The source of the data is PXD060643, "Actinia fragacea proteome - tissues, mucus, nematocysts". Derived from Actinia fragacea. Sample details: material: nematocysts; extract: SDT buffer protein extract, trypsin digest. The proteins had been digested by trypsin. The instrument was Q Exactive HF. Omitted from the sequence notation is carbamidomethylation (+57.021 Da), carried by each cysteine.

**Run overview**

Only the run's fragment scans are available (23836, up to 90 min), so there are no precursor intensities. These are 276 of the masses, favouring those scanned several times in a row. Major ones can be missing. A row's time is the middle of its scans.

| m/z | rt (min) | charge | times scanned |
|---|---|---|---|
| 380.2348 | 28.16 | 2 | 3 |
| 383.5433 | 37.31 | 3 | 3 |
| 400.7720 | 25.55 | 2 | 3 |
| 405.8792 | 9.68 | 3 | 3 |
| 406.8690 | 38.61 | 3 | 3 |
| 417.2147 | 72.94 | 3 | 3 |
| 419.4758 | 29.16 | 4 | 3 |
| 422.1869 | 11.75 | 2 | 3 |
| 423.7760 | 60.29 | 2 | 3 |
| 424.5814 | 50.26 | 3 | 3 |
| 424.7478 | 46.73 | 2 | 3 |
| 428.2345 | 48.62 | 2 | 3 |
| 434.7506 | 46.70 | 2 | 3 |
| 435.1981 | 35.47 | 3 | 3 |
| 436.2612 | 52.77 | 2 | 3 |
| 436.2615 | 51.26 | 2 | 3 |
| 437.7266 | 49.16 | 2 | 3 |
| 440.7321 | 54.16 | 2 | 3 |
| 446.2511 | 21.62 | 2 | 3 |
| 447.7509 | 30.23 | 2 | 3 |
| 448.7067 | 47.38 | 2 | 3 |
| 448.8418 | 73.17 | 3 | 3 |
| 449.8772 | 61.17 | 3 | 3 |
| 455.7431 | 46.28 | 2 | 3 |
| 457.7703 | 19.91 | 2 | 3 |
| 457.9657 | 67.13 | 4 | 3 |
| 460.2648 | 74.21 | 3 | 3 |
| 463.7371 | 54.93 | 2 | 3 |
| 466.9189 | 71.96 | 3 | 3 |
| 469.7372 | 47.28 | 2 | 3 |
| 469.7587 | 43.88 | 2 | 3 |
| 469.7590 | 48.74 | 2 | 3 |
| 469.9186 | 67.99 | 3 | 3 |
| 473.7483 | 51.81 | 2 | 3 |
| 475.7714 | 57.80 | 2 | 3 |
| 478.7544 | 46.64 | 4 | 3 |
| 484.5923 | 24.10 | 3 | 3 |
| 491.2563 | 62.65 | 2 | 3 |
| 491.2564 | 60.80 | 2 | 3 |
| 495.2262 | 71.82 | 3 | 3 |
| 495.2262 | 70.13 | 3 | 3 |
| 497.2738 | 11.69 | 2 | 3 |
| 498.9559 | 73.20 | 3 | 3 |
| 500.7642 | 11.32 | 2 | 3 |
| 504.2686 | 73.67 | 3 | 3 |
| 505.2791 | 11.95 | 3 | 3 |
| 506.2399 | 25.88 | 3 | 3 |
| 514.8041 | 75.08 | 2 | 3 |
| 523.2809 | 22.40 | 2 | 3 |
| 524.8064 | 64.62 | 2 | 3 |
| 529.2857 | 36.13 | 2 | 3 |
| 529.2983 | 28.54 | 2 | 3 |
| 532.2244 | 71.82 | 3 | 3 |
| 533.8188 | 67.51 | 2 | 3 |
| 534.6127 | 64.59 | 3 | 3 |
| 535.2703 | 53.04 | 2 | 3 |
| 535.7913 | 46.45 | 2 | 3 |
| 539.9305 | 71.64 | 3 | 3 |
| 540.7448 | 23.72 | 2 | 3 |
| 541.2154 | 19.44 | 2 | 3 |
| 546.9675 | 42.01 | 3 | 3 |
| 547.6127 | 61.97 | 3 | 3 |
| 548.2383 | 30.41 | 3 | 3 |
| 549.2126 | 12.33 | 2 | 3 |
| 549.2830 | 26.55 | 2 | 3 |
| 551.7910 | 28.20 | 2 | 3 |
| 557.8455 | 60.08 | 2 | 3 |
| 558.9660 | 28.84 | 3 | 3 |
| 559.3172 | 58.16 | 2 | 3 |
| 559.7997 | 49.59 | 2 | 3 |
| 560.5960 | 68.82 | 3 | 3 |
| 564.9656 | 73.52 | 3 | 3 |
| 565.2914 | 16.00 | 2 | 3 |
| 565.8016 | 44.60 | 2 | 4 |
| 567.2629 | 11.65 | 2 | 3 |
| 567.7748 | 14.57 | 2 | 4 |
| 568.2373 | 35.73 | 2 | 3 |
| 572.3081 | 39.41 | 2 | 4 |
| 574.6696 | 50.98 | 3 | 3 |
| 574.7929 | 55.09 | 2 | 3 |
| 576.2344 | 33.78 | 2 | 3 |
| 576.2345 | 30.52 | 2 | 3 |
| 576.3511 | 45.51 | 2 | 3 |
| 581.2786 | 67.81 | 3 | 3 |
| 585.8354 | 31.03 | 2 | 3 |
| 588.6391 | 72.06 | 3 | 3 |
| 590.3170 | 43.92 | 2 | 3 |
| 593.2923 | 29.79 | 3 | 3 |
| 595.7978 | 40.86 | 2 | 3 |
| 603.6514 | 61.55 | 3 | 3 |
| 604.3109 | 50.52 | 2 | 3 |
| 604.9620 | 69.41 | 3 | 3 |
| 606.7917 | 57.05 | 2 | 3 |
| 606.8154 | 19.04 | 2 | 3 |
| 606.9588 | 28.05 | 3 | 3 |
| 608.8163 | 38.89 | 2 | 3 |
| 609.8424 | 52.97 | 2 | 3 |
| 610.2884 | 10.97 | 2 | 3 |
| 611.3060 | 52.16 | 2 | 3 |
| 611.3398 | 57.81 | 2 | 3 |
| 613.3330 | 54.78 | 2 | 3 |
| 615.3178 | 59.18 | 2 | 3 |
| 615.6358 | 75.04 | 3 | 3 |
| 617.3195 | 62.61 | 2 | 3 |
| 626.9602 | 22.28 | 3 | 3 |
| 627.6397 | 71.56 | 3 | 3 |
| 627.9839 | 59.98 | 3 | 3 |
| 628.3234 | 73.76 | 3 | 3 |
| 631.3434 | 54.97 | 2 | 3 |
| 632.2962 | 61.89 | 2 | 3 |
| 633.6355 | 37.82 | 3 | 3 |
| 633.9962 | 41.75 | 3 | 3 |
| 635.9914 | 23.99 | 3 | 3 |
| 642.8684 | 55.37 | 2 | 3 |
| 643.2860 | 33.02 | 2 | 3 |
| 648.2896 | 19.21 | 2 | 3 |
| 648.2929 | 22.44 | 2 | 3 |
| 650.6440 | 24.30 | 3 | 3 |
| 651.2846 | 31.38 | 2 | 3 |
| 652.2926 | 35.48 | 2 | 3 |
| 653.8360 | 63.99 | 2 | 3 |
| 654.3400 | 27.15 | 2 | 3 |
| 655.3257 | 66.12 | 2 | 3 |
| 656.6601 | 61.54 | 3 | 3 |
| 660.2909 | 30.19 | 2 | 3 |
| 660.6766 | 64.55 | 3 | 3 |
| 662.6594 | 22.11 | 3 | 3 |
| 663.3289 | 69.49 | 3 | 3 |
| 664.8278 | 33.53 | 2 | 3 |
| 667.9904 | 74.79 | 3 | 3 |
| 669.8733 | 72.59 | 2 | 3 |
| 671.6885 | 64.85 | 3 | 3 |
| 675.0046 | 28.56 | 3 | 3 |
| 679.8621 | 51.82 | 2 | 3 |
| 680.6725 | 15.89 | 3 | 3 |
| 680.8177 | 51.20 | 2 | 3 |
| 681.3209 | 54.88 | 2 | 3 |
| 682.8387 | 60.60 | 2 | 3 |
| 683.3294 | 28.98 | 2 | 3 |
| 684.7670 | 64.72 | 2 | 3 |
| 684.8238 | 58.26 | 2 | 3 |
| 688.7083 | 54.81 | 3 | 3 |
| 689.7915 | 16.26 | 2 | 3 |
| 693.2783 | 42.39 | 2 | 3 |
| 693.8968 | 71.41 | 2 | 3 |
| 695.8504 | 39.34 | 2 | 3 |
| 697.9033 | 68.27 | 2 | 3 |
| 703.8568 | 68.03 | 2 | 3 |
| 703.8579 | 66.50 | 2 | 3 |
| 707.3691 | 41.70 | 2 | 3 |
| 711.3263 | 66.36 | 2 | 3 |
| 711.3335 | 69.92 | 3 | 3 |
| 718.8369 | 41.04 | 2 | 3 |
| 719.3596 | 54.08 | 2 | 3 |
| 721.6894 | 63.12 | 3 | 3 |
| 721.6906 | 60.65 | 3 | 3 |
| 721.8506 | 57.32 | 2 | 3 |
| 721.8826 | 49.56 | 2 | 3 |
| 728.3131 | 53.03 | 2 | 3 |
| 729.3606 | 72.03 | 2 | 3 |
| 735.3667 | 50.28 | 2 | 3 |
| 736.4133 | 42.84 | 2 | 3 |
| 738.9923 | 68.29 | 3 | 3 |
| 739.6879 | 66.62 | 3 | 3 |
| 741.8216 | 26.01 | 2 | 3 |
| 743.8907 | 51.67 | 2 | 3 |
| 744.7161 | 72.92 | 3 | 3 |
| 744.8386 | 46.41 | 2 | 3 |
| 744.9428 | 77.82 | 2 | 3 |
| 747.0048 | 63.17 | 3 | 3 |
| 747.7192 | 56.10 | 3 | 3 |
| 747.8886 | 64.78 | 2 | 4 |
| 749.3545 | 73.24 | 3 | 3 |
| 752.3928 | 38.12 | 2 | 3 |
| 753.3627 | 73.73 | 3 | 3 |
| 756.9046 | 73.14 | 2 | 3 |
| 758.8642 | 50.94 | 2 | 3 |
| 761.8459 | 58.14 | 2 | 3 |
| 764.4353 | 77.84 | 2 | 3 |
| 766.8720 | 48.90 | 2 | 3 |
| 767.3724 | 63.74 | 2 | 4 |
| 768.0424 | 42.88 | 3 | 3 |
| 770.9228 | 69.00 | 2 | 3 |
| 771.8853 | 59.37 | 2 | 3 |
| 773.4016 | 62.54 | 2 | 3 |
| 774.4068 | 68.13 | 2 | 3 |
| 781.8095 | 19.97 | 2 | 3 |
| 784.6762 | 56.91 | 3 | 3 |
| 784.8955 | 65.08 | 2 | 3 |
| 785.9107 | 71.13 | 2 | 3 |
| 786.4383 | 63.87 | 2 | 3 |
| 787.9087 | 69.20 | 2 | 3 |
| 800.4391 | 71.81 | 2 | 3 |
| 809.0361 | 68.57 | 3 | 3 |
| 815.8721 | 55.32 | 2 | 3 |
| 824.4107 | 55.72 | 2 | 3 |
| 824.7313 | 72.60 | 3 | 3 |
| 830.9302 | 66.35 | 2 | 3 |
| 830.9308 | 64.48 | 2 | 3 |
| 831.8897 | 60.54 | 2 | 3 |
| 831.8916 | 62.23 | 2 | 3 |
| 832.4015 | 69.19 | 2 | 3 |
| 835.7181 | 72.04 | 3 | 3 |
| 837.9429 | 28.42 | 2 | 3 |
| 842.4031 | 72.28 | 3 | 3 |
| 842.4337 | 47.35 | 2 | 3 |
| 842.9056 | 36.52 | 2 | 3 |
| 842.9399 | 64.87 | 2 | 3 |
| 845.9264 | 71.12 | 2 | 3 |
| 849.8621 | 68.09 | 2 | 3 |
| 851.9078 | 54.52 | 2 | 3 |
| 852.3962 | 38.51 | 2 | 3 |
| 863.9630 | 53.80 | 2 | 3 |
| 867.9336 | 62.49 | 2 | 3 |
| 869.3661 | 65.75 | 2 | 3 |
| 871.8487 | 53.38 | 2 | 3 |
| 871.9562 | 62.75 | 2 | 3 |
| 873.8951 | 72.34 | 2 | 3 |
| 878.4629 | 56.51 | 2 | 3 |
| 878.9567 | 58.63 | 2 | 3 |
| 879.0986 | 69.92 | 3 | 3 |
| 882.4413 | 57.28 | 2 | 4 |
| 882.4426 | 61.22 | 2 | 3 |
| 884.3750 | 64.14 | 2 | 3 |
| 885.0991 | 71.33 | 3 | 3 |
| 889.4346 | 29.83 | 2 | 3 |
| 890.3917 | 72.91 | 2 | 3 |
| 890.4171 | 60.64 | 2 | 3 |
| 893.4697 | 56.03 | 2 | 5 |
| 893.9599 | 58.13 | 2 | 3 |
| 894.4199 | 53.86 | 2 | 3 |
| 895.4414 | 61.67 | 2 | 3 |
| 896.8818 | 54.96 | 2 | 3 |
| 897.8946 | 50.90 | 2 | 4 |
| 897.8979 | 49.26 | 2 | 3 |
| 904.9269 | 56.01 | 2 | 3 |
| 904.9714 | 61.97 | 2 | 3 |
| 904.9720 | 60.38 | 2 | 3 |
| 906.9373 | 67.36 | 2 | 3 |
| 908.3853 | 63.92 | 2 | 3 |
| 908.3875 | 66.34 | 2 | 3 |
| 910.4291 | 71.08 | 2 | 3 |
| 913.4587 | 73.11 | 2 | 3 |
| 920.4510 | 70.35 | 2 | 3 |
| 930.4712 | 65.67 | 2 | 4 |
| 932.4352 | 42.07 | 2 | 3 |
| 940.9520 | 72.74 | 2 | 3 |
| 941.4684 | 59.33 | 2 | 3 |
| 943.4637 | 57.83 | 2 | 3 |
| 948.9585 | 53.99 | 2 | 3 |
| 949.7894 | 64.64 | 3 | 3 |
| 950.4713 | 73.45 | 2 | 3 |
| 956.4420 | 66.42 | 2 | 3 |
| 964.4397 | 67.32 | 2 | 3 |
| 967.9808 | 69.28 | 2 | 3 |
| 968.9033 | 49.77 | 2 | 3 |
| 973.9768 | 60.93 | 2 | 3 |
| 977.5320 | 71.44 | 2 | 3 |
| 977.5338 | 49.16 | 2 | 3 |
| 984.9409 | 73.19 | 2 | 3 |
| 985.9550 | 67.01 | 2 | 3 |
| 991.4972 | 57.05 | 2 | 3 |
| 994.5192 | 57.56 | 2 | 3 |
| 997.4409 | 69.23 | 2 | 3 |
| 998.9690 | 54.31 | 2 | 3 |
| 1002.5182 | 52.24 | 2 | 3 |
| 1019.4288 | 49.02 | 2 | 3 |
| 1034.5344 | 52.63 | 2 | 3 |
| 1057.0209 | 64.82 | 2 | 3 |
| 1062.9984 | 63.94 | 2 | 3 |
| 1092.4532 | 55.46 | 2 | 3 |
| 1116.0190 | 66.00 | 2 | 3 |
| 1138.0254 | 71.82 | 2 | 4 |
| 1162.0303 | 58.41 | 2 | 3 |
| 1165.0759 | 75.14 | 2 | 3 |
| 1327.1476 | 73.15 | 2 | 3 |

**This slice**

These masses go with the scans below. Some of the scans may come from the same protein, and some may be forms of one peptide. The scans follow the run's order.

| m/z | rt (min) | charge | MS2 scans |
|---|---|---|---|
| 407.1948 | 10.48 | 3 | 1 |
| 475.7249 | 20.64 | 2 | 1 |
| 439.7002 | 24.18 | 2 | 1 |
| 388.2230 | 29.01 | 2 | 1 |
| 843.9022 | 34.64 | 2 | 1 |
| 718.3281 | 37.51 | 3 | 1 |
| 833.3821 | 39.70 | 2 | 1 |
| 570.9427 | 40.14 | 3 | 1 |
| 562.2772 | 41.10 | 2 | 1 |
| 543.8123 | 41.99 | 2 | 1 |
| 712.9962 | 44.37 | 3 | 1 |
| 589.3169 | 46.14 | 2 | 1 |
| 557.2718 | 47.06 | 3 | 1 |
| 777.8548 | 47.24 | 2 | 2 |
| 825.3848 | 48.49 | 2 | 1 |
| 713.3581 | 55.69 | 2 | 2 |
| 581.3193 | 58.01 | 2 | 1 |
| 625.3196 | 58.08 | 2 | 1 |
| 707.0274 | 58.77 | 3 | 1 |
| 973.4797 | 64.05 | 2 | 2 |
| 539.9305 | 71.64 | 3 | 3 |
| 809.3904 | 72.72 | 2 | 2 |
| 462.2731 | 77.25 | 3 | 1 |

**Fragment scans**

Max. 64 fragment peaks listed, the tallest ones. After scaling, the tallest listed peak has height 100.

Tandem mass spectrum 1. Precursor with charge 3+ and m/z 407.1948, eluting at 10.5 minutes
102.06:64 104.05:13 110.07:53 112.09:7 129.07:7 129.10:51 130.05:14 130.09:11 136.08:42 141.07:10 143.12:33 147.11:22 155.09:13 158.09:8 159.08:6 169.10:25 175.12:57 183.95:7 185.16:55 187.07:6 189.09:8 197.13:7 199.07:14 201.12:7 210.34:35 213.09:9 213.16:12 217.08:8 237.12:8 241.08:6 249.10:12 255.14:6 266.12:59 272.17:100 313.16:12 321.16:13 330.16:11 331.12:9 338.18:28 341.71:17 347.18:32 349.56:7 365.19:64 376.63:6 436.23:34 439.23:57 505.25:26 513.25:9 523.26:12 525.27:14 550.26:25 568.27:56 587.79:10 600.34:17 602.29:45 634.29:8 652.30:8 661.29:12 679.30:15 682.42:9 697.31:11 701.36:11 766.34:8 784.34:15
Match: HQVASEETYR - 0.99
From: Spectrin beta chain (LOC116290061, A0A6P8HCV3, Actinia tenebrosa)
Annotation: immonium E = 102.06; immonium H = 110.07; immonium R-NH3 = 112.09; immonium Y = 136.08; internal AS-H2O = 141.07; y1-NH3 = 158.09; internal AS = 159.08; y1 = 175.12; internal SE-CO = 189.09; internal SE-H2O = 199.07; internal SE = 217.08; b2-NH3 = 249.10; b2 = 266.12; y2-NH3 = 321.16; y2 = 338.18; b3-H2O = 347.18; b3 = 365.19; b4 = 436.23; y3 = 439.23; b5-H2O = 505.25; b5 = 523.26; y4-H2O = 550.26; y4 = 568.27; b6-H2O = 634.29; b6 = 652.30; y5-H2O = 679.30; y5 = 697.31; y6-H2O = 766.34; y6 = 784.34

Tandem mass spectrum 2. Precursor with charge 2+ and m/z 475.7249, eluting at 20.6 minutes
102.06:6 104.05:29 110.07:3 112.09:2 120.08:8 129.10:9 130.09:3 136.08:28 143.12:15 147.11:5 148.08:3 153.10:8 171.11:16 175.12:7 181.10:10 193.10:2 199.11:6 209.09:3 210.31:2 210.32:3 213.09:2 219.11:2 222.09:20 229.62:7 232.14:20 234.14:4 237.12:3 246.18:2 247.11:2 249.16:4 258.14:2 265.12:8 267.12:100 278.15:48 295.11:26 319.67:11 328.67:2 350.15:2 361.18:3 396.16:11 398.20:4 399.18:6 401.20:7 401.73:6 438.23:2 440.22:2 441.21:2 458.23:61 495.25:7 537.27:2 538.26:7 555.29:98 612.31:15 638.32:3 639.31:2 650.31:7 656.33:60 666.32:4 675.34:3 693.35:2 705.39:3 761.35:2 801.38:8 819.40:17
Match: MYTPPEGR - 0.99
From: Spectrin beta chain (LOC116290061, A0A6P8HCV3, Actinia tenebrosa)
Annotation: immonium E = 102.06; immonium M = 104.05; immonium R-NH3 = 112.09; immonium Y = 136.08; internal TP-CO = 171.11; y1 = 175.12; internal TP-H2O = 181.10; internal TP = 199.11; y4(2+) = 229.62; y2 = 232.14; internal YT-CO = 237.12; internal YT-H2O = 247.11; internal YT = 265.12; a2 = 267.12; y5(2+) = 278.15; b2 = 295.11; y6-H2O(2+) = 319.67; y6(2+) = 328.67; y3 = 361.18; b3 = 396.16; y7-H2O(2+) = 401.20; y4-H2O = 440.22; y4-NH3 = 441.21; y4 = 458.23; y5-H2O = 537.27; y5-NH3 = 538.26; y5 = 555.29; y6-H2O = 638.32; y6-NH3 = 639.31; y6 = 656.33; y7-H2O = 801.38; y7 = 819.40

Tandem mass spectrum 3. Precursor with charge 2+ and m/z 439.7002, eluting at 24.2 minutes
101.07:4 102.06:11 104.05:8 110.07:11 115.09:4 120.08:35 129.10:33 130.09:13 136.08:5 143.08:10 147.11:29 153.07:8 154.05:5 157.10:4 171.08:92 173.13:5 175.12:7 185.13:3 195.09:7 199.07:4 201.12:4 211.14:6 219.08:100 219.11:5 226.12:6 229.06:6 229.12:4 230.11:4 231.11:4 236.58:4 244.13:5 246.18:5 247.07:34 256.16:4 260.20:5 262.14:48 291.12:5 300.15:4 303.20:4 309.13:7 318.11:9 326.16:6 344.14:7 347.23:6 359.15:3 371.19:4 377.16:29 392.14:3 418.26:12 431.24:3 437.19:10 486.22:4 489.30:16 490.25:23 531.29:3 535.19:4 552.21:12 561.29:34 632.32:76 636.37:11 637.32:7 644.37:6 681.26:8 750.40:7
Match: DMAALDDK - 0.99
From: Spectrin beta chain (LOC116290061, A0A6P8HCV3, Actinia tenebrosa)
Annotation: immonium M = 104.05; internal AA-CO = 115.09; y1-H2O = 129.10; y1-NH3 = 130.09; internal AA = 143.08; y1 = 147.11; internal AL = 185.13; internal LD-CO = 201.12; a2 = 219.08; b2-H2O = 229.06; internal LD = 229.12; y2-H2O = 244.13; b2 = 247.07; internal AAL = 256.16; y2 = 262.14; internal ALD = 300.15; b3 = 318.11; internal LDD = 344.14; y3-H2O = 359.15; internal AALD = 371.19; y3 = 377.16; y4 = 490.25; y5 = 561.29; y6 = 632.32

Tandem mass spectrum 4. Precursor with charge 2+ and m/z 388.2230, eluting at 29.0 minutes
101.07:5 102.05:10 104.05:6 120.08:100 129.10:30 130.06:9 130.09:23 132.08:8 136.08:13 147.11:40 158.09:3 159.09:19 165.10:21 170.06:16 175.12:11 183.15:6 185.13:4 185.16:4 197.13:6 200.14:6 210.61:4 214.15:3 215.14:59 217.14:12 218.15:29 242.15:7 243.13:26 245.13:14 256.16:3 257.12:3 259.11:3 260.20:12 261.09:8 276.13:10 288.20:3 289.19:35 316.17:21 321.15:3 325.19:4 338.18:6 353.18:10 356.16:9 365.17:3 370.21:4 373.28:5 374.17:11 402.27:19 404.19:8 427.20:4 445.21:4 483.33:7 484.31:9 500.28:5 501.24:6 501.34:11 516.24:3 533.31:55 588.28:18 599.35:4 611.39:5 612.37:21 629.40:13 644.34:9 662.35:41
Match: LEMLAAK - 0.99
From: Spectrin beta chain (LOC116290061, A0A6P8HCV3, Actinia tenebrosa)
Annotation: immonium E = 102.05; immonium M = 104.05; y1-H2O = 129.10; y1-NH3 = 130.09; y1 = 147.11; internal LA = 185.13; y2-H2O = 200.14; a2 = 215.14; internal ML-CO = 217.14; y2 = 218.15; b2 = 243.13; internal ML = 245.13; internal LAA = 256.16; internal EM = 261.09; y3 = 289.19; internal MLA = 316.17; b3-H2O = 356.16; b3 = 374.17; y4 = 402.27; internal EMLA = 445.21; y5 = 533.31; y6-H2O = 644.34; y6 = 662.35

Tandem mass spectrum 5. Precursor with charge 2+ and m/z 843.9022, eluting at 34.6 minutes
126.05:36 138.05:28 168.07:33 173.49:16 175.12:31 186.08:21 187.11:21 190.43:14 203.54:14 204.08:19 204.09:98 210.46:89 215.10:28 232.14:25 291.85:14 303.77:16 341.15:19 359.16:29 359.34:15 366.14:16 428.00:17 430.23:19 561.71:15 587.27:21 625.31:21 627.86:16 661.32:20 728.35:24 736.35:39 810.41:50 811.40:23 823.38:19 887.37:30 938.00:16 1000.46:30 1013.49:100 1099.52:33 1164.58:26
Match: DVSGVEVLM[+15.9949]DQHQGR picked at isotope +1 - 0.98
From: Spectrin beta chain (LOC116290061, A0A6P8HCV3, Actinia tenebrosa)
Annotation: y1 = 175.12; a2 = 187.11; b2 = 215.10; y2 = 232.14; b4-H2O = 341.15; b4 = 359.16; b6 = 587.27; y5 = 625.31; y13(2+) = 736.35; precursor-CH4SO(2+) = 811.40; y7-CH4SO = 823.38; y7 = 887.37; y8 = 1000.46; y9 = 1099.52; y10-CH4SO = 1164.58

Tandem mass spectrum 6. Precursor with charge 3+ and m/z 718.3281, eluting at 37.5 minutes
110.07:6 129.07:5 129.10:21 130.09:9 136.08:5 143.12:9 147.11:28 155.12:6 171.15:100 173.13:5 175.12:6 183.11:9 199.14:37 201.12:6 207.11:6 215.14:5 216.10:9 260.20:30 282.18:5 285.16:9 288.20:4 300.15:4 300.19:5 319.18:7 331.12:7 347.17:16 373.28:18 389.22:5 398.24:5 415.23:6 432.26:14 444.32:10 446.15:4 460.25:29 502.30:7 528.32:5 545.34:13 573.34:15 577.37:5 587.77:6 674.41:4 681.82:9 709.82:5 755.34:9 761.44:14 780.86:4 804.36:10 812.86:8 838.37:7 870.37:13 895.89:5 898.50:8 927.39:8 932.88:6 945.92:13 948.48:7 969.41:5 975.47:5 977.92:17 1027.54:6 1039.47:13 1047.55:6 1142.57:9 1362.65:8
Match: VVTNDDM[+15.9949]GYDEHSTEALIK - 0.99
From: Spectrin beta chain (LOC116290061, A0A6P8HCV3, Actinia tenebrosa)
Annotation: immonium H = 110.07; y1-H2O = 129.10; y1-NH3 = 130.09; immonium Y = 136.08; y1 = 147.11; a2 = 171.15; internal VT-CO = 173.13; internal VT-H2O = 183.11; b2 = 199.14; internal VT = 201.12; internal TN = 216.10; y2 = 260.20; b3-H2O = 282.18; b3 = 300.19; internal TND = 331.12; y3 = 373.28; y4 = 444.32; internal TNDD = 446.15; y6 = 674.41; y12(2+) = 681.82; y13(2+) = 755.34; y7 = 761.44; y14-CH4SO(2+) = 780.86; y14(2+) = 812.86; y15-CH4SO(2+) = 838.37; y15(2+) = 870.37; y8 = 898.50; y16(2+) = 927.39; y17-CH4SO(2+) = 945.92; y17-NH3(2+) = 969.41; y17(2+) = 977.92; y9 = 1027.54; y10 = 1142.57; y12 = 1362.65

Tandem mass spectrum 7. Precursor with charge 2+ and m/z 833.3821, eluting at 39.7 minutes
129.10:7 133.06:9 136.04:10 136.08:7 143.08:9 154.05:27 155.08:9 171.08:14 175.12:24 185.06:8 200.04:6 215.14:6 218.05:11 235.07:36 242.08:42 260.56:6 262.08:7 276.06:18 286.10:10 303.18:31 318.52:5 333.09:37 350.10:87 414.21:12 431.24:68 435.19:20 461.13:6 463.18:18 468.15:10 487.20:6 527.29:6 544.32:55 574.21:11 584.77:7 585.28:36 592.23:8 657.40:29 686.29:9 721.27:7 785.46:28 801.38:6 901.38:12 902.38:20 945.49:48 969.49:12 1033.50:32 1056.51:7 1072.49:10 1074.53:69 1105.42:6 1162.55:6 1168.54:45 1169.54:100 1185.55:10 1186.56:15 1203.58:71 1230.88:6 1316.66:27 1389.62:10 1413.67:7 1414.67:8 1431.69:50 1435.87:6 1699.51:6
Match: SM[+15.9949]DLEECQIIQQR - 0.99
From: Spectrin beta chain (LOC116290061, A0A6P8HCV3, Actinia tenebrosa)
Annotation: b2-CH4SO = 171.08; y1 = 175.12; b2 = 235.07; b3-CH4SO = 286.10; y2 = 303.18; b3 = 350.10; y3-NH3 = 414.21; y3 = 431.24; a4 = 435.19; b4 = 463.18; internal DLEE = 487.20; y4-NH3 = 527.29; y4 = 544.32; b5-H2O = 574.21; b5 = 592.23; y5 = 657.40; b6 = 721.27; y6 = 785.46; precursor-CH4SO(2+) = 801.38; y7 = 945.49; y8 = 1074.53; b9-NH3 = 1105.42; y9-H2O = 1185.55; y9-NH3 = 1186.56; y9 = 1203.58; y10 = 1316.66; y11-H2O = 1413.67; y11-NH3 = 1414.67; y11 = 1431.69
Likely interfering peptide: DCGYPGISQSTCYR [z=2] - b2 = 276.06; b3 = 333.09; y5 = 686.29; y7 = 901.38; y10 = 1168.54

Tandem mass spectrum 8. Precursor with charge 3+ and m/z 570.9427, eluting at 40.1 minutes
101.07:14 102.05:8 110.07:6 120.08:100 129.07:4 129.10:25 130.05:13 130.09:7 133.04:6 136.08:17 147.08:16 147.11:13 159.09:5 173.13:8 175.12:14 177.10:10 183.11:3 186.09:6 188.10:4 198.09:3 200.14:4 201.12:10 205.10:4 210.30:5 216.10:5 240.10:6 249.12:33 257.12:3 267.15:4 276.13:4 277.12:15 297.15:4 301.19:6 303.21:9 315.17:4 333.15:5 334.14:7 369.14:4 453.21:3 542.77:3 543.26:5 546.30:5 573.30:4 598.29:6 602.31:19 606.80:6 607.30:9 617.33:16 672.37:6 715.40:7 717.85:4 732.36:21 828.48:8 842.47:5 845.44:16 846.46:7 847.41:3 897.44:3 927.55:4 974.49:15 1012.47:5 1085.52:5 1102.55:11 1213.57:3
Match: FEGFQQELDANEKR - 0.99
From: Spectrin beta chain (LOC116290061, A0A6P8HCV3, Actinia tenebrosa)
Annotation: immonium Q = 101.07; immonium E = 102.05; immonium F = 120.08; y1 = 175.12; internal GF-CO = 177.10; internal GF = 205.10; a2 = 249.12; internal QQ = 257.12; internal FQ = 276.13; b2 = 277.12; y2 = 303.21; internal GFQ = 333.15; b3 = 334.14; y9-H2O(2+) = 542.77; y9-NH3(2+) = 543.26; y4 = 546.30; y10-H2O(2+) = 606.80; y10-NH3(2+) = 607.30; y5 = 617.33; y12(2+) = 717.85; y6 = 732.36; y7 = 845.44; y8 = 974.49; y9-NH3 = 1085.52; y9 = 1102.55; y10-NH3 = 1213.57

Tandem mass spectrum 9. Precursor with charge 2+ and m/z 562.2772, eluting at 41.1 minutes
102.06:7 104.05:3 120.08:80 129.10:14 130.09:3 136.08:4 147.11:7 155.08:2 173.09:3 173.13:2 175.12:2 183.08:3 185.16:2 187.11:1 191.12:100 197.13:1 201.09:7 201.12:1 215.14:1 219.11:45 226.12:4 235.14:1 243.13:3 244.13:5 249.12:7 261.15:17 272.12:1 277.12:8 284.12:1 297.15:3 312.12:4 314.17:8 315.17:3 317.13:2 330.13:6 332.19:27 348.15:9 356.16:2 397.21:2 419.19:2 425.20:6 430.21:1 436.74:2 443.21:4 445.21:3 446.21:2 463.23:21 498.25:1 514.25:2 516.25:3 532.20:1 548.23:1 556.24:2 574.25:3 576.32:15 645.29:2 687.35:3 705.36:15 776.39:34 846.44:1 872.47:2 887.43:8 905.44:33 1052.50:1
Match: AFEAELMANK - 0.99
From: Spectrin beta chain (LOC116290061, A0A6P8HCV3, Actinia tenebrosa)
Annotation: immonium E = 102.06; immonium M = 104.05; immonium F = 120.08; y1-H2O = 129.10; y1-NH3 = 130.09; y1 = 147.11; internal EA-CO = 173.09; internal EA-H2O = 183.08; a2 = 191.12; internal EA = 201.09; internal EL-CO = 215.14; b2 = 219.11; internal EL = 243.13; y2-NH3 = 244.13; internal FE-CO = 249.12; y2 = 261.15; internal FE = 277.12; internal EAE-H2O = 312.12; internal AEL = 314.17; y3-NH3 = 315.17; internal MAN = 317.13; internal EAE = 330.13; y3 = 332.19; b3 = 348.15; b4 = 419.19; internal LMAN = 430.21; internal EAEL = 443.21; internal AELM = 445.21; y4-NH3 = 446.21; y4 = 463.23; b5 = 548.23; y5 = 576.32; y6-H2O = 687.35; y6 = 705.36; y7 = 776.39; y8-H2O = 887.43; y8 = 905.44; y9 = 1052.50

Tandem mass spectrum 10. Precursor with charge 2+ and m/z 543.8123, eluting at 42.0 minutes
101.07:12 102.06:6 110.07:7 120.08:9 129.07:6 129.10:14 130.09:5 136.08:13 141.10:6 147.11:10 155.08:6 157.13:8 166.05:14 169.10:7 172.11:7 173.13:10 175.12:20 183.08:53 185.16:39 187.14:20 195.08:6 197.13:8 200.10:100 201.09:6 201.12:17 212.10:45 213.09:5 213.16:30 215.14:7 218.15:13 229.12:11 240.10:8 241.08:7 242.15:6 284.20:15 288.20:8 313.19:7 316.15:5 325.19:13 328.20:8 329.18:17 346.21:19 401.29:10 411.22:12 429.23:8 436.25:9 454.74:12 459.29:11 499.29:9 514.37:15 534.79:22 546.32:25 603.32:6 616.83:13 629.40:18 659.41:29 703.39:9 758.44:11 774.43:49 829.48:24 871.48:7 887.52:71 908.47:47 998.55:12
Match: AQLDLSLQAK - 0.99
From: Spectrin beta chain (LOC116290061, A0A6P8HCV3, Actinia tenebrosa)
Annotation: immonium Q = 101.07; y1-H2O = 129.10; y1-NH3 = 130.09; y1 = 147.11; a2 = 172.11; b2-NH3 = 183.08; b2 = 200.10; y2-NH3 = 201.12; y2 = 218.15; internal LD = 229.12; internal QL = 242.15; b3 = 313.19; internal DLS = 316.15; y3-H2O = 328.20; y3-NH3 = 329.18; y3 = 346.21; internal LDLS = 429.23; y4 = 459.29; y9-H2O(2+) = 499.29; y5 = 546.32; y6 = 659.41; y7 = 774.43; y8 = 887.52; y9-NH3 = 998.55

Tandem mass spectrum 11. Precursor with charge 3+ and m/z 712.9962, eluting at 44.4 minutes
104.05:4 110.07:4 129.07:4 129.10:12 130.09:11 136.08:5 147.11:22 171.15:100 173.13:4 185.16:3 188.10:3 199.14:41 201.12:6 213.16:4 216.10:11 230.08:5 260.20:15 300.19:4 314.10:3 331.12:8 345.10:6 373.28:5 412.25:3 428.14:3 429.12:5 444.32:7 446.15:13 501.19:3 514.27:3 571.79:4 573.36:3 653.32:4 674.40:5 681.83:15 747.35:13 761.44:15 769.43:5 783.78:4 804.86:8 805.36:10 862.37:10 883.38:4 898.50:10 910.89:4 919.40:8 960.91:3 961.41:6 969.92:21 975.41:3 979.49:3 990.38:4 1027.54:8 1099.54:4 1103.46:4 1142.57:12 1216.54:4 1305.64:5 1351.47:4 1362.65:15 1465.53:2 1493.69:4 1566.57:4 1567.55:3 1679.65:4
Against scan 6, this peptide measures about 16.00 Da lighter. The peaks in common include scan 6's y4, y6, y7, y8, y9, y10, y12 and y12(2+). Moved by the same mass, divided by the ion's charge: that scan's y13(2+) to 747.35, y14(2+) to 804.86, y15(2+) to 862.37, y16(2+) to 919.40, y17(2+) to 969.92.
Match: VVTNDDMGYDEHSTEALIK - 0.99
From: Spectrin beta chain (LOC116290061, A0A6P8HCV3, Actinia tenebrosa)
Annotation: immonium M = 104.05; immonium H = 110.07; y1-H2O = 129.10; y1-NH3 = 130.09; immonium Y = 136.08; y1 = 147.11; a2 = 171.15; internal VT-CO = 173.13; internal TN-CO = 188.10; b2 = 199.14; internal VT = 201.12; internal TN = 216.10; internal ND = 230.08; y2 = 260.20; b3 = 300.19; internal TND = 331.12; internal NDD = 345.10; y3 = 373.28; y4 = 444.32; internal TNDD = 446.15; y9(2+) = 514.27; y10(2+) = 571.79; y5 = 573.36; y11(2+) = 653.32; y6 = 674.40; y12(2+) = 681.83; y13(2+) = 747.35; y7 = 761.44; y14(2+) = 804.86; y14(2+) M+1 = 805.36; y15(2+) = 862.37; y8 = 898.50; y16-NH3(2+) = 910.89; y16(2+) = 919.40; y17-H2O(2+) = 960.91; y17-NH3(2+) = 961.41; y17(2+) = 969.92; y9 = 1027.54; y10 = 1142.57; y11 = 1305.64; y12 = 1362.65; y13 = 1493.69

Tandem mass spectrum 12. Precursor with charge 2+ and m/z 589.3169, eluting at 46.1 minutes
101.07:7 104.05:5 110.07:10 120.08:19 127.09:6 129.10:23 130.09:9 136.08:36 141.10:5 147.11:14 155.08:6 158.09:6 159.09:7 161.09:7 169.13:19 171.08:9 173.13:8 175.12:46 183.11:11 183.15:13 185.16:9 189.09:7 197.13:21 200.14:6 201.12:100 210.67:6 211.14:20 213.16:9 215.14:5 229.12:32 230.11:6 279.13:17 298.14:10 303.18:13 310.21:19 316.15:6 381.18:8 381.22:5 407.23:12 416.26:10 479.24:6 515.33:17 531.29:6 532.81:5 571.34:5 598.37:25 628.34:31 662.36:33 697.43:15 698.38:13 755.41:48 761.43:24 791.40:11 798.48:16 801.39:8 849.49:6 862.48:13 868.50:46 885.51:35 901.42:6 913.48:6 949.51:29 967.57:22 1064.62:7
Match: DLSTVM[+15.9949]VLQR - 0.99
From: Spectrin beta chain (LOC116290061, A0A6P8HCV3, Actinia tenebrosa)
Annotation: immonium Q = 101.07; immonium M = 104.05; y1-NH3 = 158.09; y1 = 175.12; a2 = 201.12; b2 = 229.12; b3-H2O = 298.14; y2 = 303.18; b3 = 316.15; y6(2+) = 381.22; y3 = 416.26; y4 = 515.33; y5-CH4SO = 598.37; y5 = 662.36; y6-CH4SO = 697.43; y6 = 761.43; y7-CH4SO = 798.48; y7 = 862.48; y8-CH4SO = 885.51; y8 = 949.51
Likely interfering peptide: LPVIGPNQAIR [z=2] - b2 = 211.14; b3 = 310.21; y7 = 755.41; y8 = 868.50; y9 = 967.57; y10 = 1064.62

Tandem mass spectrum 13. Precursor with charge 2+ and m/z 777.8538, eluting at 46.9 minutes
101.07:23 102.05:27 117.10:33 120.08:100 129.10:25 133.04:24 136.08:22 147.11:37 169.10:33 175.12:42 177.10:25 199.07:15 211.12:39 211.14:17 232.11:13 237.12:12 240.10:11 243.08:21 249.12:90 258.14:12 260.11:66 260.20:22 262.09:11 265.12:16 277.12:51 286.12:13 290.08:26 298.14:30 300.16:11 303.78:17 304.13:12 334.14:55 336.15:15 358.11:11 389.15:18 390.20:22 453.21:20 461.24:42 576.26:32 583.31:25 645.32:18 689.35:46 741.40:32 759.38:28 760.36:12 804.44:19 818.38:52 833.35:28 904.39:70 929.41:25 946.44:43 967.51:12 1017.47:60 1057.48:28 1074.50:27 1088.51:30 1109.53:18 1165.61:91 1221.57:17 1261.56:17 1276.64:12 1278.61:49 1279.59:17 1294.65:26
Compared with scan 8, the neutral mass is about 156.11 Da lighter. Shared peaks include scan 8's b2 and b3. Shifted by that mass: that scan's y6 to 576.26 (y5 here), y8 to 818.38 (y7 here), y9 to 946.44 (y8 here).
Match: FEGFQQELDANEK - 0.99
From: Spectrin beta chain (LOC116290061, A0A6P8HCV3, Actinia tenebrosa)
Annotation: immonium Q = 101.07; immonium E = 102.05; immonium F = 120.08; y1-H2O = 129.10; y1 = 147.11; a2 = 249.12; y2-H2O = 258.14; b2 = 277.12; internal LDA = 300.16; b3 = 334.14; y3 = 390.20; y4 = 461.24; y5 = 576.26; y6 = 689.35; y7 = 818.38; y8-NH3 = 929.41; y8 = 946.44; y9-NH3 = 1057.48; y9 = 1074.50; y10 = 1221.57; b11-H2O = 1261.56; y11 = 1278.61
Likely interfering peptide: VCEPTYNTESLLK [z=2] - b2 = 260.11; y2 = 260.20; b3 = 389.15; y7 = 804.44; y8 = 967.51; y10 = 1165.61; y11 = 1294.65

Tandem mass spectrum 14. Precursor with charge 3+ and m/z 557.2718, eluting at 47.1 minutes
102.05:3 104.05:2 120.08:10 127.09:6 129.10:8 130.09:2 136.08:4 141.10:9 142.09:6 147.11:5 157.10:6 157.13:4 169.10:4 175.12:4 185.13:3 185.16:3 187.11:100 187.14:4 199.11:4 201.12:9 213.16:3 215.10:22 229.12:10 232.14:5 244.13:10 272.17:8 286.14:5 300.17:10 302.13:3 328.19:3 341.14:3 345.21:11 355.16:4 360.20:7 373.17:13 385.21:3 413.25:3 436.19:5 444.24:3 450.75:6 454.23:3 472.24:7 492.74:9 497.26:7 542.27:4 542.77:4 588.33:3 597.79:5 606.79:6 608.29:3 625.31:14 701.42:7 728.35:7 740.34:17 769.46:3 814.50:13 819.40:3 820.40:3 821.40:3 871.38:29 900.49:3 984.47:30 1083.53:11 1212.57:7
Match: DVSGVEVLMDQHQGR - 0.99
From: Spectrin beta chain (LOC116290061, A0A6P8HCV3, Actinia tenebrosa)
Annotation: immonium E = 102.05; immonium M = 104.05; internal GV-CO = 129.10; internal GV = 157.10; y1 = 175.12; internal VL-CO = 185.16; a2 = 187.11; internal VE-CO = 201.12; internal VL = 213.16; b2 = 215.10; internal VE = 229.12; y2 = 232.14; internal VSG = 244.13; internal GVE = 286.14; b3 = 302.13; internal VEV = 328.19; b4-H2O = 341.14; y3 = 360.20; internal SGVE = 373.17; internal GVEV = 385.21; y7(2+) = 436.19; y8(2+) = 492.74; y4 = 497.26; y9(2+) = 542.27; y9(2+) M+1 = 542.77; y10-H2O(2+) = 597.79; y10(2+) = 606.79; y5-NH3 = 608.29; y5 = 625.31; y13(2+) = 728.35; y6 = 740.34; y7 = 871.38; y8 = 984.47; y9 = 1083.53; y10 = 1212.57

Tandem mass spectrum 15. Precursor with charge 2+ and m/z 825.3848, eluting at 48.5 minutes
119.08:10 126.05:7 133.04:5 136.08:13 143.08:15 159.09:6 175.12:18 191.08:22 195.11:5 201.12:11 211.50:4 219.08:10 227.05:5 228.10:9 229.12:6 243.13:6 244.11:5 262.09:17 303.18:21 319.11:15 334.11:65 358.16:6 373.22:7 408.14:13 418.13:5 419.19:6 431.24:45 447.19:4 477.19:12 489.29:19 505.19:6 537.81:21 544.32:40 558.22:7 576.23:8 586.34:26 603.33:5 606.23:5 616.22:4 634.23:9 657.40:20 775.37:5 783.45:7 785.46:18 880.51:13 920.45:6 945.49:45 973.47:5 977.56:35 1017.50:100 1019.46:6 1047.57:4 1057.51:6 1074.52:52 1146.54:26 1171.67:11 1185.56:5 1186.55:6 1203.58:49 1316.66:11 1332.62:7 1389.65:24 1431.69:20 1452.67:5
Relative to scan 7, the neutral mass is about 15.99 Da lighter. Shared peaks include that scan's y3, y4, y5, y6, y7, y9, y10 and y11. Moved by the same mass: scan 7's b2 to 219.08, b3 to 334.11, b4 to 447.19, b5 to 576.23.
Match: SMDLEECQIIQQR - 0.99
From: Spectrin beta chain (LOC116290061, A0A6P8HCV3, Actinia tenebrosa)
Annotation: immonium C(cam) = 133.04; y1 = 175.12; a2 = 191.08; internal DL-CO = 201.12; b2 = 219.08; internal DL = 229.12; internal LE = 243.13; y2 = 303.18; b3 = 334.11; internal DLE = 358.16; internal ECQ = 418.13; a4 = 419.19; y3 = 431.24; b4 = 447.19; y4 = 544.32; b5-H2O = 558.22; b5 = 576.23; y5 = 657.40; y6 = 785.46; y7 = 945.49; y8-NH3 = 1057.51; y9-H2O = 1185.56; y9-NH3 = 1186.55; y9 = 1203.58; y10 = 1316.66; y11 = 1431.69

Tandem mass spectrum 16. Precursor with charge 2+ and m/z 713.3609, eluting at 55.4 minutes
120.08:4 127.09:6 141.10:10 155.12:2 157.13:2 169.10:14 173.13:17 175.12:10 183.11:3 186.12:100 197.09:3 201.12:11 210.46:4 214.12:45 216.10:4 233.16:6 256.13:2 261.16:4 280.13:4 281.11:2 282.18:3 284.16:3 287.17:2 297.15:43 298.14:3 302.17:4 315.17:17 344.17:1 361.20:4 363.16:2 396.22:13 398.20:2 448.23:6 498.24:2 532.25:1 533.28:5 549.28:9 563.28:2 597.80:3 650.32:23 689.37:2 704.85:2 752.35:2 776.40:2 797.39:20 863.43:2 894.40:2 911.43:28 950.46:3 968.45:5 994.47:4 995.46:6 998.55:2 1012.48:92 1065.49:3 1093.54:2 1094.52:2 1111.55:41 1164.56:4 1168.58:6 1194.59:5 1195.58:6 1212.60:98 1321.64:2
Match: NVTVTNFTTSWR - 0.99
From: Spectrin beta chain (LOC116290061, A0A6P8HCV3, Actinia tenebrosa)
Annotation: immonium F = 120.08; internal VT-CO = 173.13; y1 = 175.12; internal VT-H2O = 183.11; a2 = 186.12; b2-NH3 = 197.09; internal VT = 201.12; b2 = 214.12; internal TN = 216.10; internal TVT-H2O = 284.16; a3 = 287.17; b3-H2O = 297.15; b3-NH3 = 298.14; internal TVT = 302.17; b3 = 315.17; y2-NH3 = 344.17; y2 = 361.20; internal TNF = 363.16; b4-H2O = 396.22; y3 = 448.23; y4-NH3 = 532.25; y4 = 549.28; y10-H2O(2+) = 597.80; y5 = 650.32; precursor-NH3(2+) = 704.85; b7 = 776.40; y6 = 797.39; y7-NH3 = 894.40; y7 = 911.43; y8-H2O = 994.47; y8-NH3 = 995.46; y8 = 1012.48; y9-H2O = 1093.54; y9-NH3 = 1094.52; y9 = 1111.55; y10-H2O = 1194.59; y10-NH3 = 1195.58; y10 = 1212.60

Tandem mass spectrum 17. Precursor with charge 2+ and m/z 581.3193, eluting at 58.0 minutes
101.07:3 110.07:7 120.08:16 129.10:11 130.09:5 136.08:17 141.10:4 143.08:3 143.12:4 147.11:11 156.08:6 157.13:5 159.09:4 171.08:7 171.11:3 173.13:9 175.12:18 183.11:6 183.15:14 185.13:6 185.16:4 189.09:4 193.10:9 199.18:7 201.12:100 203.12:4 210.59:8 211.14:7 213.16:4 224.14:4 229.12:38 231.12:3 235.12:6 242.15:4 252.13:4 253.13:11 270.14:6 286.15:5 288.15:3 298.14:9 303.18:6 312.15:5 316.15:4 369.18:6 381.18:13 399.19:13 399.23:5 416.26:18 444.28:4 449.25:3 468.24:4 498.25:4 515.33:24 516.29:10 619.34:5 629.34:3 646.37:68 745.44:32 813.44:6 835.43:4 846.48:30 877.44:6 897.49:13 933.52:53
Relative to scan 12, the neutral mass is about 16.00 Da lighter. Shared peaks include scan 12's b2, b3, y1, y2, y3 and y4. Shifted by that mass: scan 12's y5 to 646.37, y6 to 745.44, y7 to 846.48, y8 to 933.52.
Match: DLSTVMVLQR - 0.99
From: Spectrin beta chain (LOC116290061, A0A6P8HCV3, Actinia tenebrosa)
Annotation: immonium Q = 101.07; internal ST-H2O = 171.08; y1 = 175.12; internal VL-CO = 185.16; internal ST = 189.09; a2 = 201.12; internal VM-CO = 203.12; internal VL = 213.16; b2 = 229.12; internal VM = 231.12; internal LQ = 242.15; y2-NH3 = 286.15; a3 = 288.15; b3-H2O = 298.14; y2 = 303.18; b3 = 316.15; b4-H2O = 399.19; y3-NH3 = 399.23; y3 = 416.26; b5-H2O = 498.25; y4 = 515.33; y5-NH3 = 629.34; y5 = 646.37; y6 = 745.44; y7 = 846.48; y8 = 933.52

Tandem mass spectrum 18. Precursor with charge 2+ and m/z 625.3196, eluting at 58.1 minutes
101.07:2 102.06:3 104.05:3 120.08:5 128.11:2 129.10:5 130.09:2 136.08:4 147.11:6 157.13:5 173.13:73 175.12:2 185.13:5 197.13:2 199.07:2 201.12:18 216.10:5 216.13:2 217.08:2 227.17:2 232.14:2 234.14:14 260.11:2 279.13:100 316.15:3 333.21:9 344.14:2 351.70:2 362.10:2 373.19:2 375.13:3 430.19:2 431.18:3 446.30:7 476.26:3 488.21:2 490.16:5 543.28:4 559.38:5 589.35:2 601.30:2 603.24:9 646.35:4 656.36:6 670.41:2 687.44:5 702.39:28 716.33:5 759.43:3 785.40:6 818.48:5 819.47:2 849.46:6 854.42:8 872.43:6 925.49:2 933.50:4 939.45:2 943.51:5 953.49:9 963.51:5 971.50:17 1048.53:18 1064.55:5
Match: KGEDLLESVPY - 0.99
From: Spectrin beta chain (LOC116290061, A0A6P8HCV3, Actinia tenebrosa)
Annotation: immonium E = 102.06; immonium Y = 136.08; y2 = 279.13; internal ESV = 316.15; b4 = 430.19; b5 = 543.28; b6 = 656.36; b7 = 785.40; b8-H2O = 854.42; b8 = 872.43; a9 = 943.51; b9-H2O = 953.49; b9 = 971.50

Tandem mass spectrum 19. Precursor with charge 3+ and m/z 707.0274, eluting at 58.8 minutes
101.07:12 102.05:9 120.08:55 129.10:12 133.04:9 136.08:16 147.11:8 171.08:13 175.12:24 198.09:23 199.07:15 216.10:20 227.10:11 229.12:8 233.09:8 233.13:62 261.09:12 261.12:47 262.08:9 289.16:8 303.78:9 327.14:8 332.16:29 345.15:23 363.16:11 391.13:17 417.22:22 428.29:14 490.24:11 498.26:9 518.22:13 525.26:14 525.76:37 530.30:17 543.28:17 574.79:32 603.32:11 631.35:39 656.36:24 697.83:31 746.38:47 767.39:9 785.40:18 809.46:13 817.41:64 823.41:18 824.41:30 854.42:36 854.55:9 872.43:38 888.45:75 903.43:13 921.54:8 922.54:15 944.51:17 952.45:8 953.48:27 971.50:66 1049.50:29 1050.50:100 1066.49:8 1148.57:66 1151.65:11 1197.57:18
Against scan 18, the neutral mass is about 869.44 Da heavier. Recurring here: scan 18's b5, b6, b7, b8 and b9. Shifted by that mass: that scan's y2 to 1148.57 (y10 here).
Match: KGEDLLESVPYAADTIQNR - 0.99
From: Spectrin beta chain (LOC116290061, A0A6P8HCV3, Actinia tenebrosa)
Annotation: immonium Q = 101.07; immonium E = 102.05; immonium Y = 136.08; y1 = 175.12; internal DL = 229.12; internal PY-CO = 233.13; internal PY = 261.12; y2 = 289.16; internal PYA = 332.16; y3 = 417.22; internal PYAAD = 518.22; y4 = 530.30; b5 = 543.28; y10(2+) = 574.79; y5 = 631.35; b6 = 656.36; y6 = 746.38; b7-H2O = 767.39; b7 = 785.40; y7 = 817.41; b8-H2O = 854.42; b8 = 872.43; y8 = 888.45; b9 = 971.50; y10 = 1148.57

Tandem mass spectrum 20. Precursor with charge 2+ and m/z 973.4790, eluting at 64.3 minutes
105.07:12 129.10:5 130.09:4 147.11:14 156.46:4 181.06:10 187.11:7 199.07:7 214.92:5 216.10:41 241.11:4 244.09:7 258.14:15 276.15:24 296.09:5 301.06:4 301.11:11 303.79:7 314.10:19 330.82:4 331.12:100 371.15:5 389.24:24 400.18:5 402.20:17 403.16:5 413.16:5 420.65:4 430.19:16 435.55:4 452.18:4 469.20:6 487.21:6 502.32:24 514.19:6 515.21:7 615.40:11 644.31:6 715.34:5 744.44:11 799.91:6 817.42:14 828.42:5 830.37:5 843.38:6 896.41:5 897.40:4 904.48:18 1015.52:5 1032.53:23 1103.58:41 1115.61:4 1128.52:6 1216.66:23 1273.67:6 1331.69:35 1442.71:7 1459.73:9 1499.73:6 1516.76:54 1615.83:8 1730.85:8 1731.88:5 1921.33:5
Match: SQDVGQDLAQCELLIEK - 0.99
From: Spectrin beta chain (LOC116290061, A0A6P8HCV3, Actinia tenebrosa)
Annotation: y1-H2O = 129.10; y1-NH3 = 130.09; y1 = 147.11; b2-NH3 = 199.07; b2 = 216.10; internal QD = 244.09; y2-H2O = 258.14; y2 = 276.15; internal GQD = 301.11; b3-NH3 = 314.10; b3 = 331.12; y3 = 389.24; internal QDVG = 400.18; a4 = 402.20; internal CEL = 403.16; b4-NH3 = 413.16; b4 = 430.19; b5-H2O = 469.20; b5 = 487.21; y4 = 502.32; y5 = 615.40; y6 = 744.44; b8 = 843.38; b9-H2O = 896.41; b9-NH3 = 897.40; y7 = 904.48; y8 = 1032.53; y9 = 1103.58; y10 = 1216.66; y11 = 1331.69; y12-NH3 = 1442.71; y12 = 1459.73; y13-NH3 = 1499.73; y13 = 1516.76; y14 = 1615.83; y15 = 1730.85

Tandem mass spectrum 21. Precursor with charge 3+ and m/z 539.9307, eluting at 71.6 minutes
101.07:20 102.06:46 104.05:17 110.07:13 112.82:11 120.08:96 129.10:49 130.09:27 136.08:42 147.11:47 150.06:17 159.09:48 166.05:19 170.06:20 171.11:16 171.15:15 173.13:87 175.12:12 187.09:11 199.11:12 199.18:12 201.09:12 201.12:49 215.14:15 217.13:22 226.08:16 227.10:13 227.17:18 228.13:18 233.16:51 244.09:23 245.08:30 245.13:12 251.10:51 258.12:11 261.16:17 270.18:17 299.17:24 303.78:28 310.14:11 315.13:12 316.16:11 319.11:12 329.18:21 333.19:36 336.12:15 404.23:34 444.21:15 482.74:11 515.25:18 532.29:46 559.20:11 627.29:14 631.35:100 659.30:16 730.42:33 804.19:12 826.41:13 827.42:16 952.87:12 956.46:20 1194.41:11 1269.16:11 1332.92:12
Match: SIQDAEDEVVQAWK - 0.99
From: Spectrin beta chain (LOC116290061, A0A6P8HCV3, Actinia tenebrosa)
Annotation: immonium Q = 101.07; immonium E = 102.06; y1-H2O = 129.10; y1-NH3 = 130.09; y1 = 147.11; immonium W = 159.09; a2 = 173.13; b2 = 201.12; internal VQA = 299.17; internal QDA = 315.13; y2-NH3 = 316.16; b3 = 329.18; y2 = 333.19; y3 = 404.23; b4 = 444.21; y4 = 532.29; y5 = 631.35; y6 = 730.42

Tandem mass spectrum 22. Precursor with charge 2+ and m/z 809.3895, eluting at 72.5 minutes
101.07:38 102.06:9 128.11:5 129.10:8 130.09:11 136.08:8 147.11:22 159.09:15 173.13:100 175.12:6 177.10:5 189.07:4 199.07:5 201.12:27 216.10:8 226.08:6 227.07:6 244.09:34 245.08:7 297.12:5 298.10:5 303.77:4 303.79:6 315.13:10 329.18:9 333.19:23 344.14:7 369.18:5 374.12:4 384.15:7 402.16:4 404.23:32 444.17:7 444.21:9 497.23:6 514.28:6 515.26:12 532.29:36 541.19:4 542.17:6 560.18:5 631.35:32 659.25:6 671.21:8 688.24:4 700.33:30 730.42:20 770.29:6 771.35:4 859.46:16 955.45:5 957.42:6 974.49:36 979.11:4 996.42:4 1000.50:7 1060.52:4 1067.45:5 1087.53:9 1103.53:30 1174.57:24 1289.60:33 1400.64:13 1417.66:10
Same neutral mass as scan 21, in a different charge state. Shared peaks include that scan's b3, b4, y1, y2, y3, y4, y5 and y6.
Match: SIQDAEDEVVQAWK - 0.99
From: Spectrin beta chain (LOC116290061, A0A6P8HCV3, Actinia tenebrosa)
Annotation: immonium Q = 101.07; immonium E = 102.06; y1-H2O = 129.10; y1-NH3 = 130.09; y1 = 147.11; immonium W = 159.09; a2 = 173.13; b2 = 201.12; internal QD-CO = 216.10; internal ED-H2O = 227.07; internal QD = 244.09; internal ED = 245.08; internal QDA = 315.13; b3 = 329.18; y2 = 333.19; internal DEV = 344.14; internal EDE = 374.12; y3 = 404.23; internal QDAE = 444.17; b4 = 444.21; b5-H2O = 497.23; y4-H2O = 514.28; y4-NH3 = 515.26; y4 = 532.29; y5 = 631.35; y12-H2O(2+) = 700.33; y6 = 730.42; y7 = 859.46; y8 = 974.49; y9 = 1103.53; y10 = 1174.57; y11 = 1289.60; y12-NH3 = 1400.64; y12 = 1417.66

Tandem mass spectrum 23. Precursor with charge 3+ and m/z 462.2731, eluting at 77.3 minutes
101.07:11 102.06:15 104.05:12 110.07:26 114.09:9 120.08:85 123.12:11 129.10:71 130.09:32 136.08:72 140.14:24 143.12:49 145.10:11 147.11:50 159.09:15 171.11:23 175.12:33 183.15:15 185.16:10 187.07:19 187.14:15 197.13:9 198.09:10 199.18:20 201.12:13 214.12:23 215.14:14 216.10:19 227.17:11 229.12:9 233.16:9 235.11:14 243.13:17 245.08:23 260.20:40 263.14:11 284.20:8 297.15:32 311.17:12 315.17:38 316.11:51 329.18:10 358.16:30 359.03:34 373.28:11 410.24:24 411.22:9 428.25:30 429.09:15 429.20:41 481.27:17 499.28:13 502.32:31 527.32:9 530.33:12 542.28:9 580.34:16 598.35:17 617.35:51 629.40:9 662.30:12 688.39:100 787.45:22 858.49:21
Match: VNTLVAVADELIK - 0.99
From: Spectrin beta chain (LOC116290061, A0A6P8HCV3, Actinia tenebrosa)
Annotation: immonium E = 102.06; y1-H2O = 129.10; y1-NH3 = 130.09; y1 = 147.11; y3(2+) = 187.14; b2 = 214.12; y2 = 260.20; internal LVA = 284.20; b3-H2O = 297.15; internal NTL-H2O = 311.17; b3 = 315.17; internal ADE = 316.11; internal NTL = 329.18; internal DEL = 358.16; y3 = 373.28; b4-H2O = 410.24; b4-NH3 = 411.22; b4 = 428.25; internal ADEL = 429.20; y4 = 502.32; b5 = 527.32; b6-H2O = 580.34; b6 = 598.35; y5 = 617.35; y6 = 688.39; y7 = 787.45; y8 = 858.49

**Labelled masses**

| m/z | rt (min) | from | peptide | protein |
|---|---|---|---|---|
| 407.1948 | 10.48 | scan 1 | HQVASEETYR | Spectrin beta chain (A0A6P8HCV3) |
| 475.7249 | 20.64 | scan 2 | MYTPPEGR | Spectrin beta chain (A0A6P8HCV3) |
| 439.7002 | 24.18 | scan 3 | DMAALDDK | Spectrin beta chain (A0A6P8HCV3) |
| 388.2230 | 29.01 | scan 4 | LEMLAAK | Spectrin beta chain (A0A6P8HCV3) |
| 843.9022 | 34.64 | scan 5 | DVSGVEVLM[+15.9949]DQHQGR picked at isotope +1 | Spectrin beta chain (A0A6P8HCV3) |
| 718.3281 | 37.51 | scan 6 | VVTNDDM[+15.9949]GYDEHSTEALIK | Spectrin beta chain (A0A6P8HCV3) |
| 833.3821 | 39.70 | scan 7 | SM[+15.9949]DLEECQIIQQR | Spectrin beta chain (A0A6P8HCV3) |
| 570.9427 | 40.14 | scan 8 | FEGFQQELDANEKR | Spectrin beta chain (A0A6P8HCV3) |
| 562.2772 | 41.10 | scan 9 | AFEAELMANK | Spectrin beta chain (A0A6P8HCV3) |
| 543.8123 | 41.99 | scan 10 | AQLDLSLQAK | Spectrin beta chain (A0A6P8HCV3) |
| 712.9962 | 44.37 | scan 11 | VVTNDDMGYDEHSTEALIK | Spectrin beta chain (A0A6P8HCV3) |
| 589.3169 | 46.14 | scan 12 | DLSTVM[+15.9949]VLQR | Spectrin beta chain (A0A6P8HCV3) |
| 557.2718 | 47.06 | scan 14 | DVSGVEVLMDQHQGR | Spectrin beta chain (A0A6P8HCV3) |
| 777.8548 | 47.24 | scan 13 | FEGFQQELDANEK | Spectrin beta chain (A0A6P8HCV3) |
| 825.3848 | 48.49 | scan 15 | SMDLEECQIIQQR | Spectrin beta chain (A0A6P8HCV3) |
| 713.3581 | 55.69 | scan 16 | NVTVTNFTTSWR | Spectrin beta chain (A0A6P8HCV3) |
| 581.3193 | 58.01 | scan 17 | DLSTVMVLQR | Spectrin beta chain (A0A6P8HCV3) |
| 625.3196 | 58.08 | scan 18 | KGEDLLESVPY | Spectrin beta chain (A0A6P8HCV3) |
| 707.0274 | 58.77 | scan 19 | KGEDLLESVPYAADTIQNR | Spectrin beta chain (A0A6P8HCV3) |
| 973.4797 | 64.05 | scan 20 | SQDVGQDLAQCELLIEK | Spectrin beta chain (A0A6P8HCV3) |
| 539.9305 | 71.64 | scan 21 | SIQDAEDEVVQAWK | Spectrin beta chain (A0A6P8HCV3) |
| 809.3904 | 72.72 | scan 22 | SIQDAEDEVVQAWK | Spectrin beta chain (A0A6P8HCV3) |
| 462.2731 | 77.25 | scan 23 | VNTLVAVADELIK | Spectrin beta chain (A0A6P8HCV3) |

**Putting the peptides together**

- Scans 1, 2, 3, 4, 5, 6, 7, 8, 9, 10, 11, 12, 13, 14, 15, 16, 17, 18, 19, 20, 21, 22 and 23: 18 peptides of Spectrin beta chain (LOC116290061, A0A6P8HCV3, Actinia tenebrosa). These scans cover residues 229-240, 417-424, 457-463, 515-527, 738-756, 804-822, 919-945, 1030-1039, 1047-1054, 1340-1349, 1363-1372, 1631-1640, 1768-1784, 1926-1939 and 1987-2001 of its 2363 residues.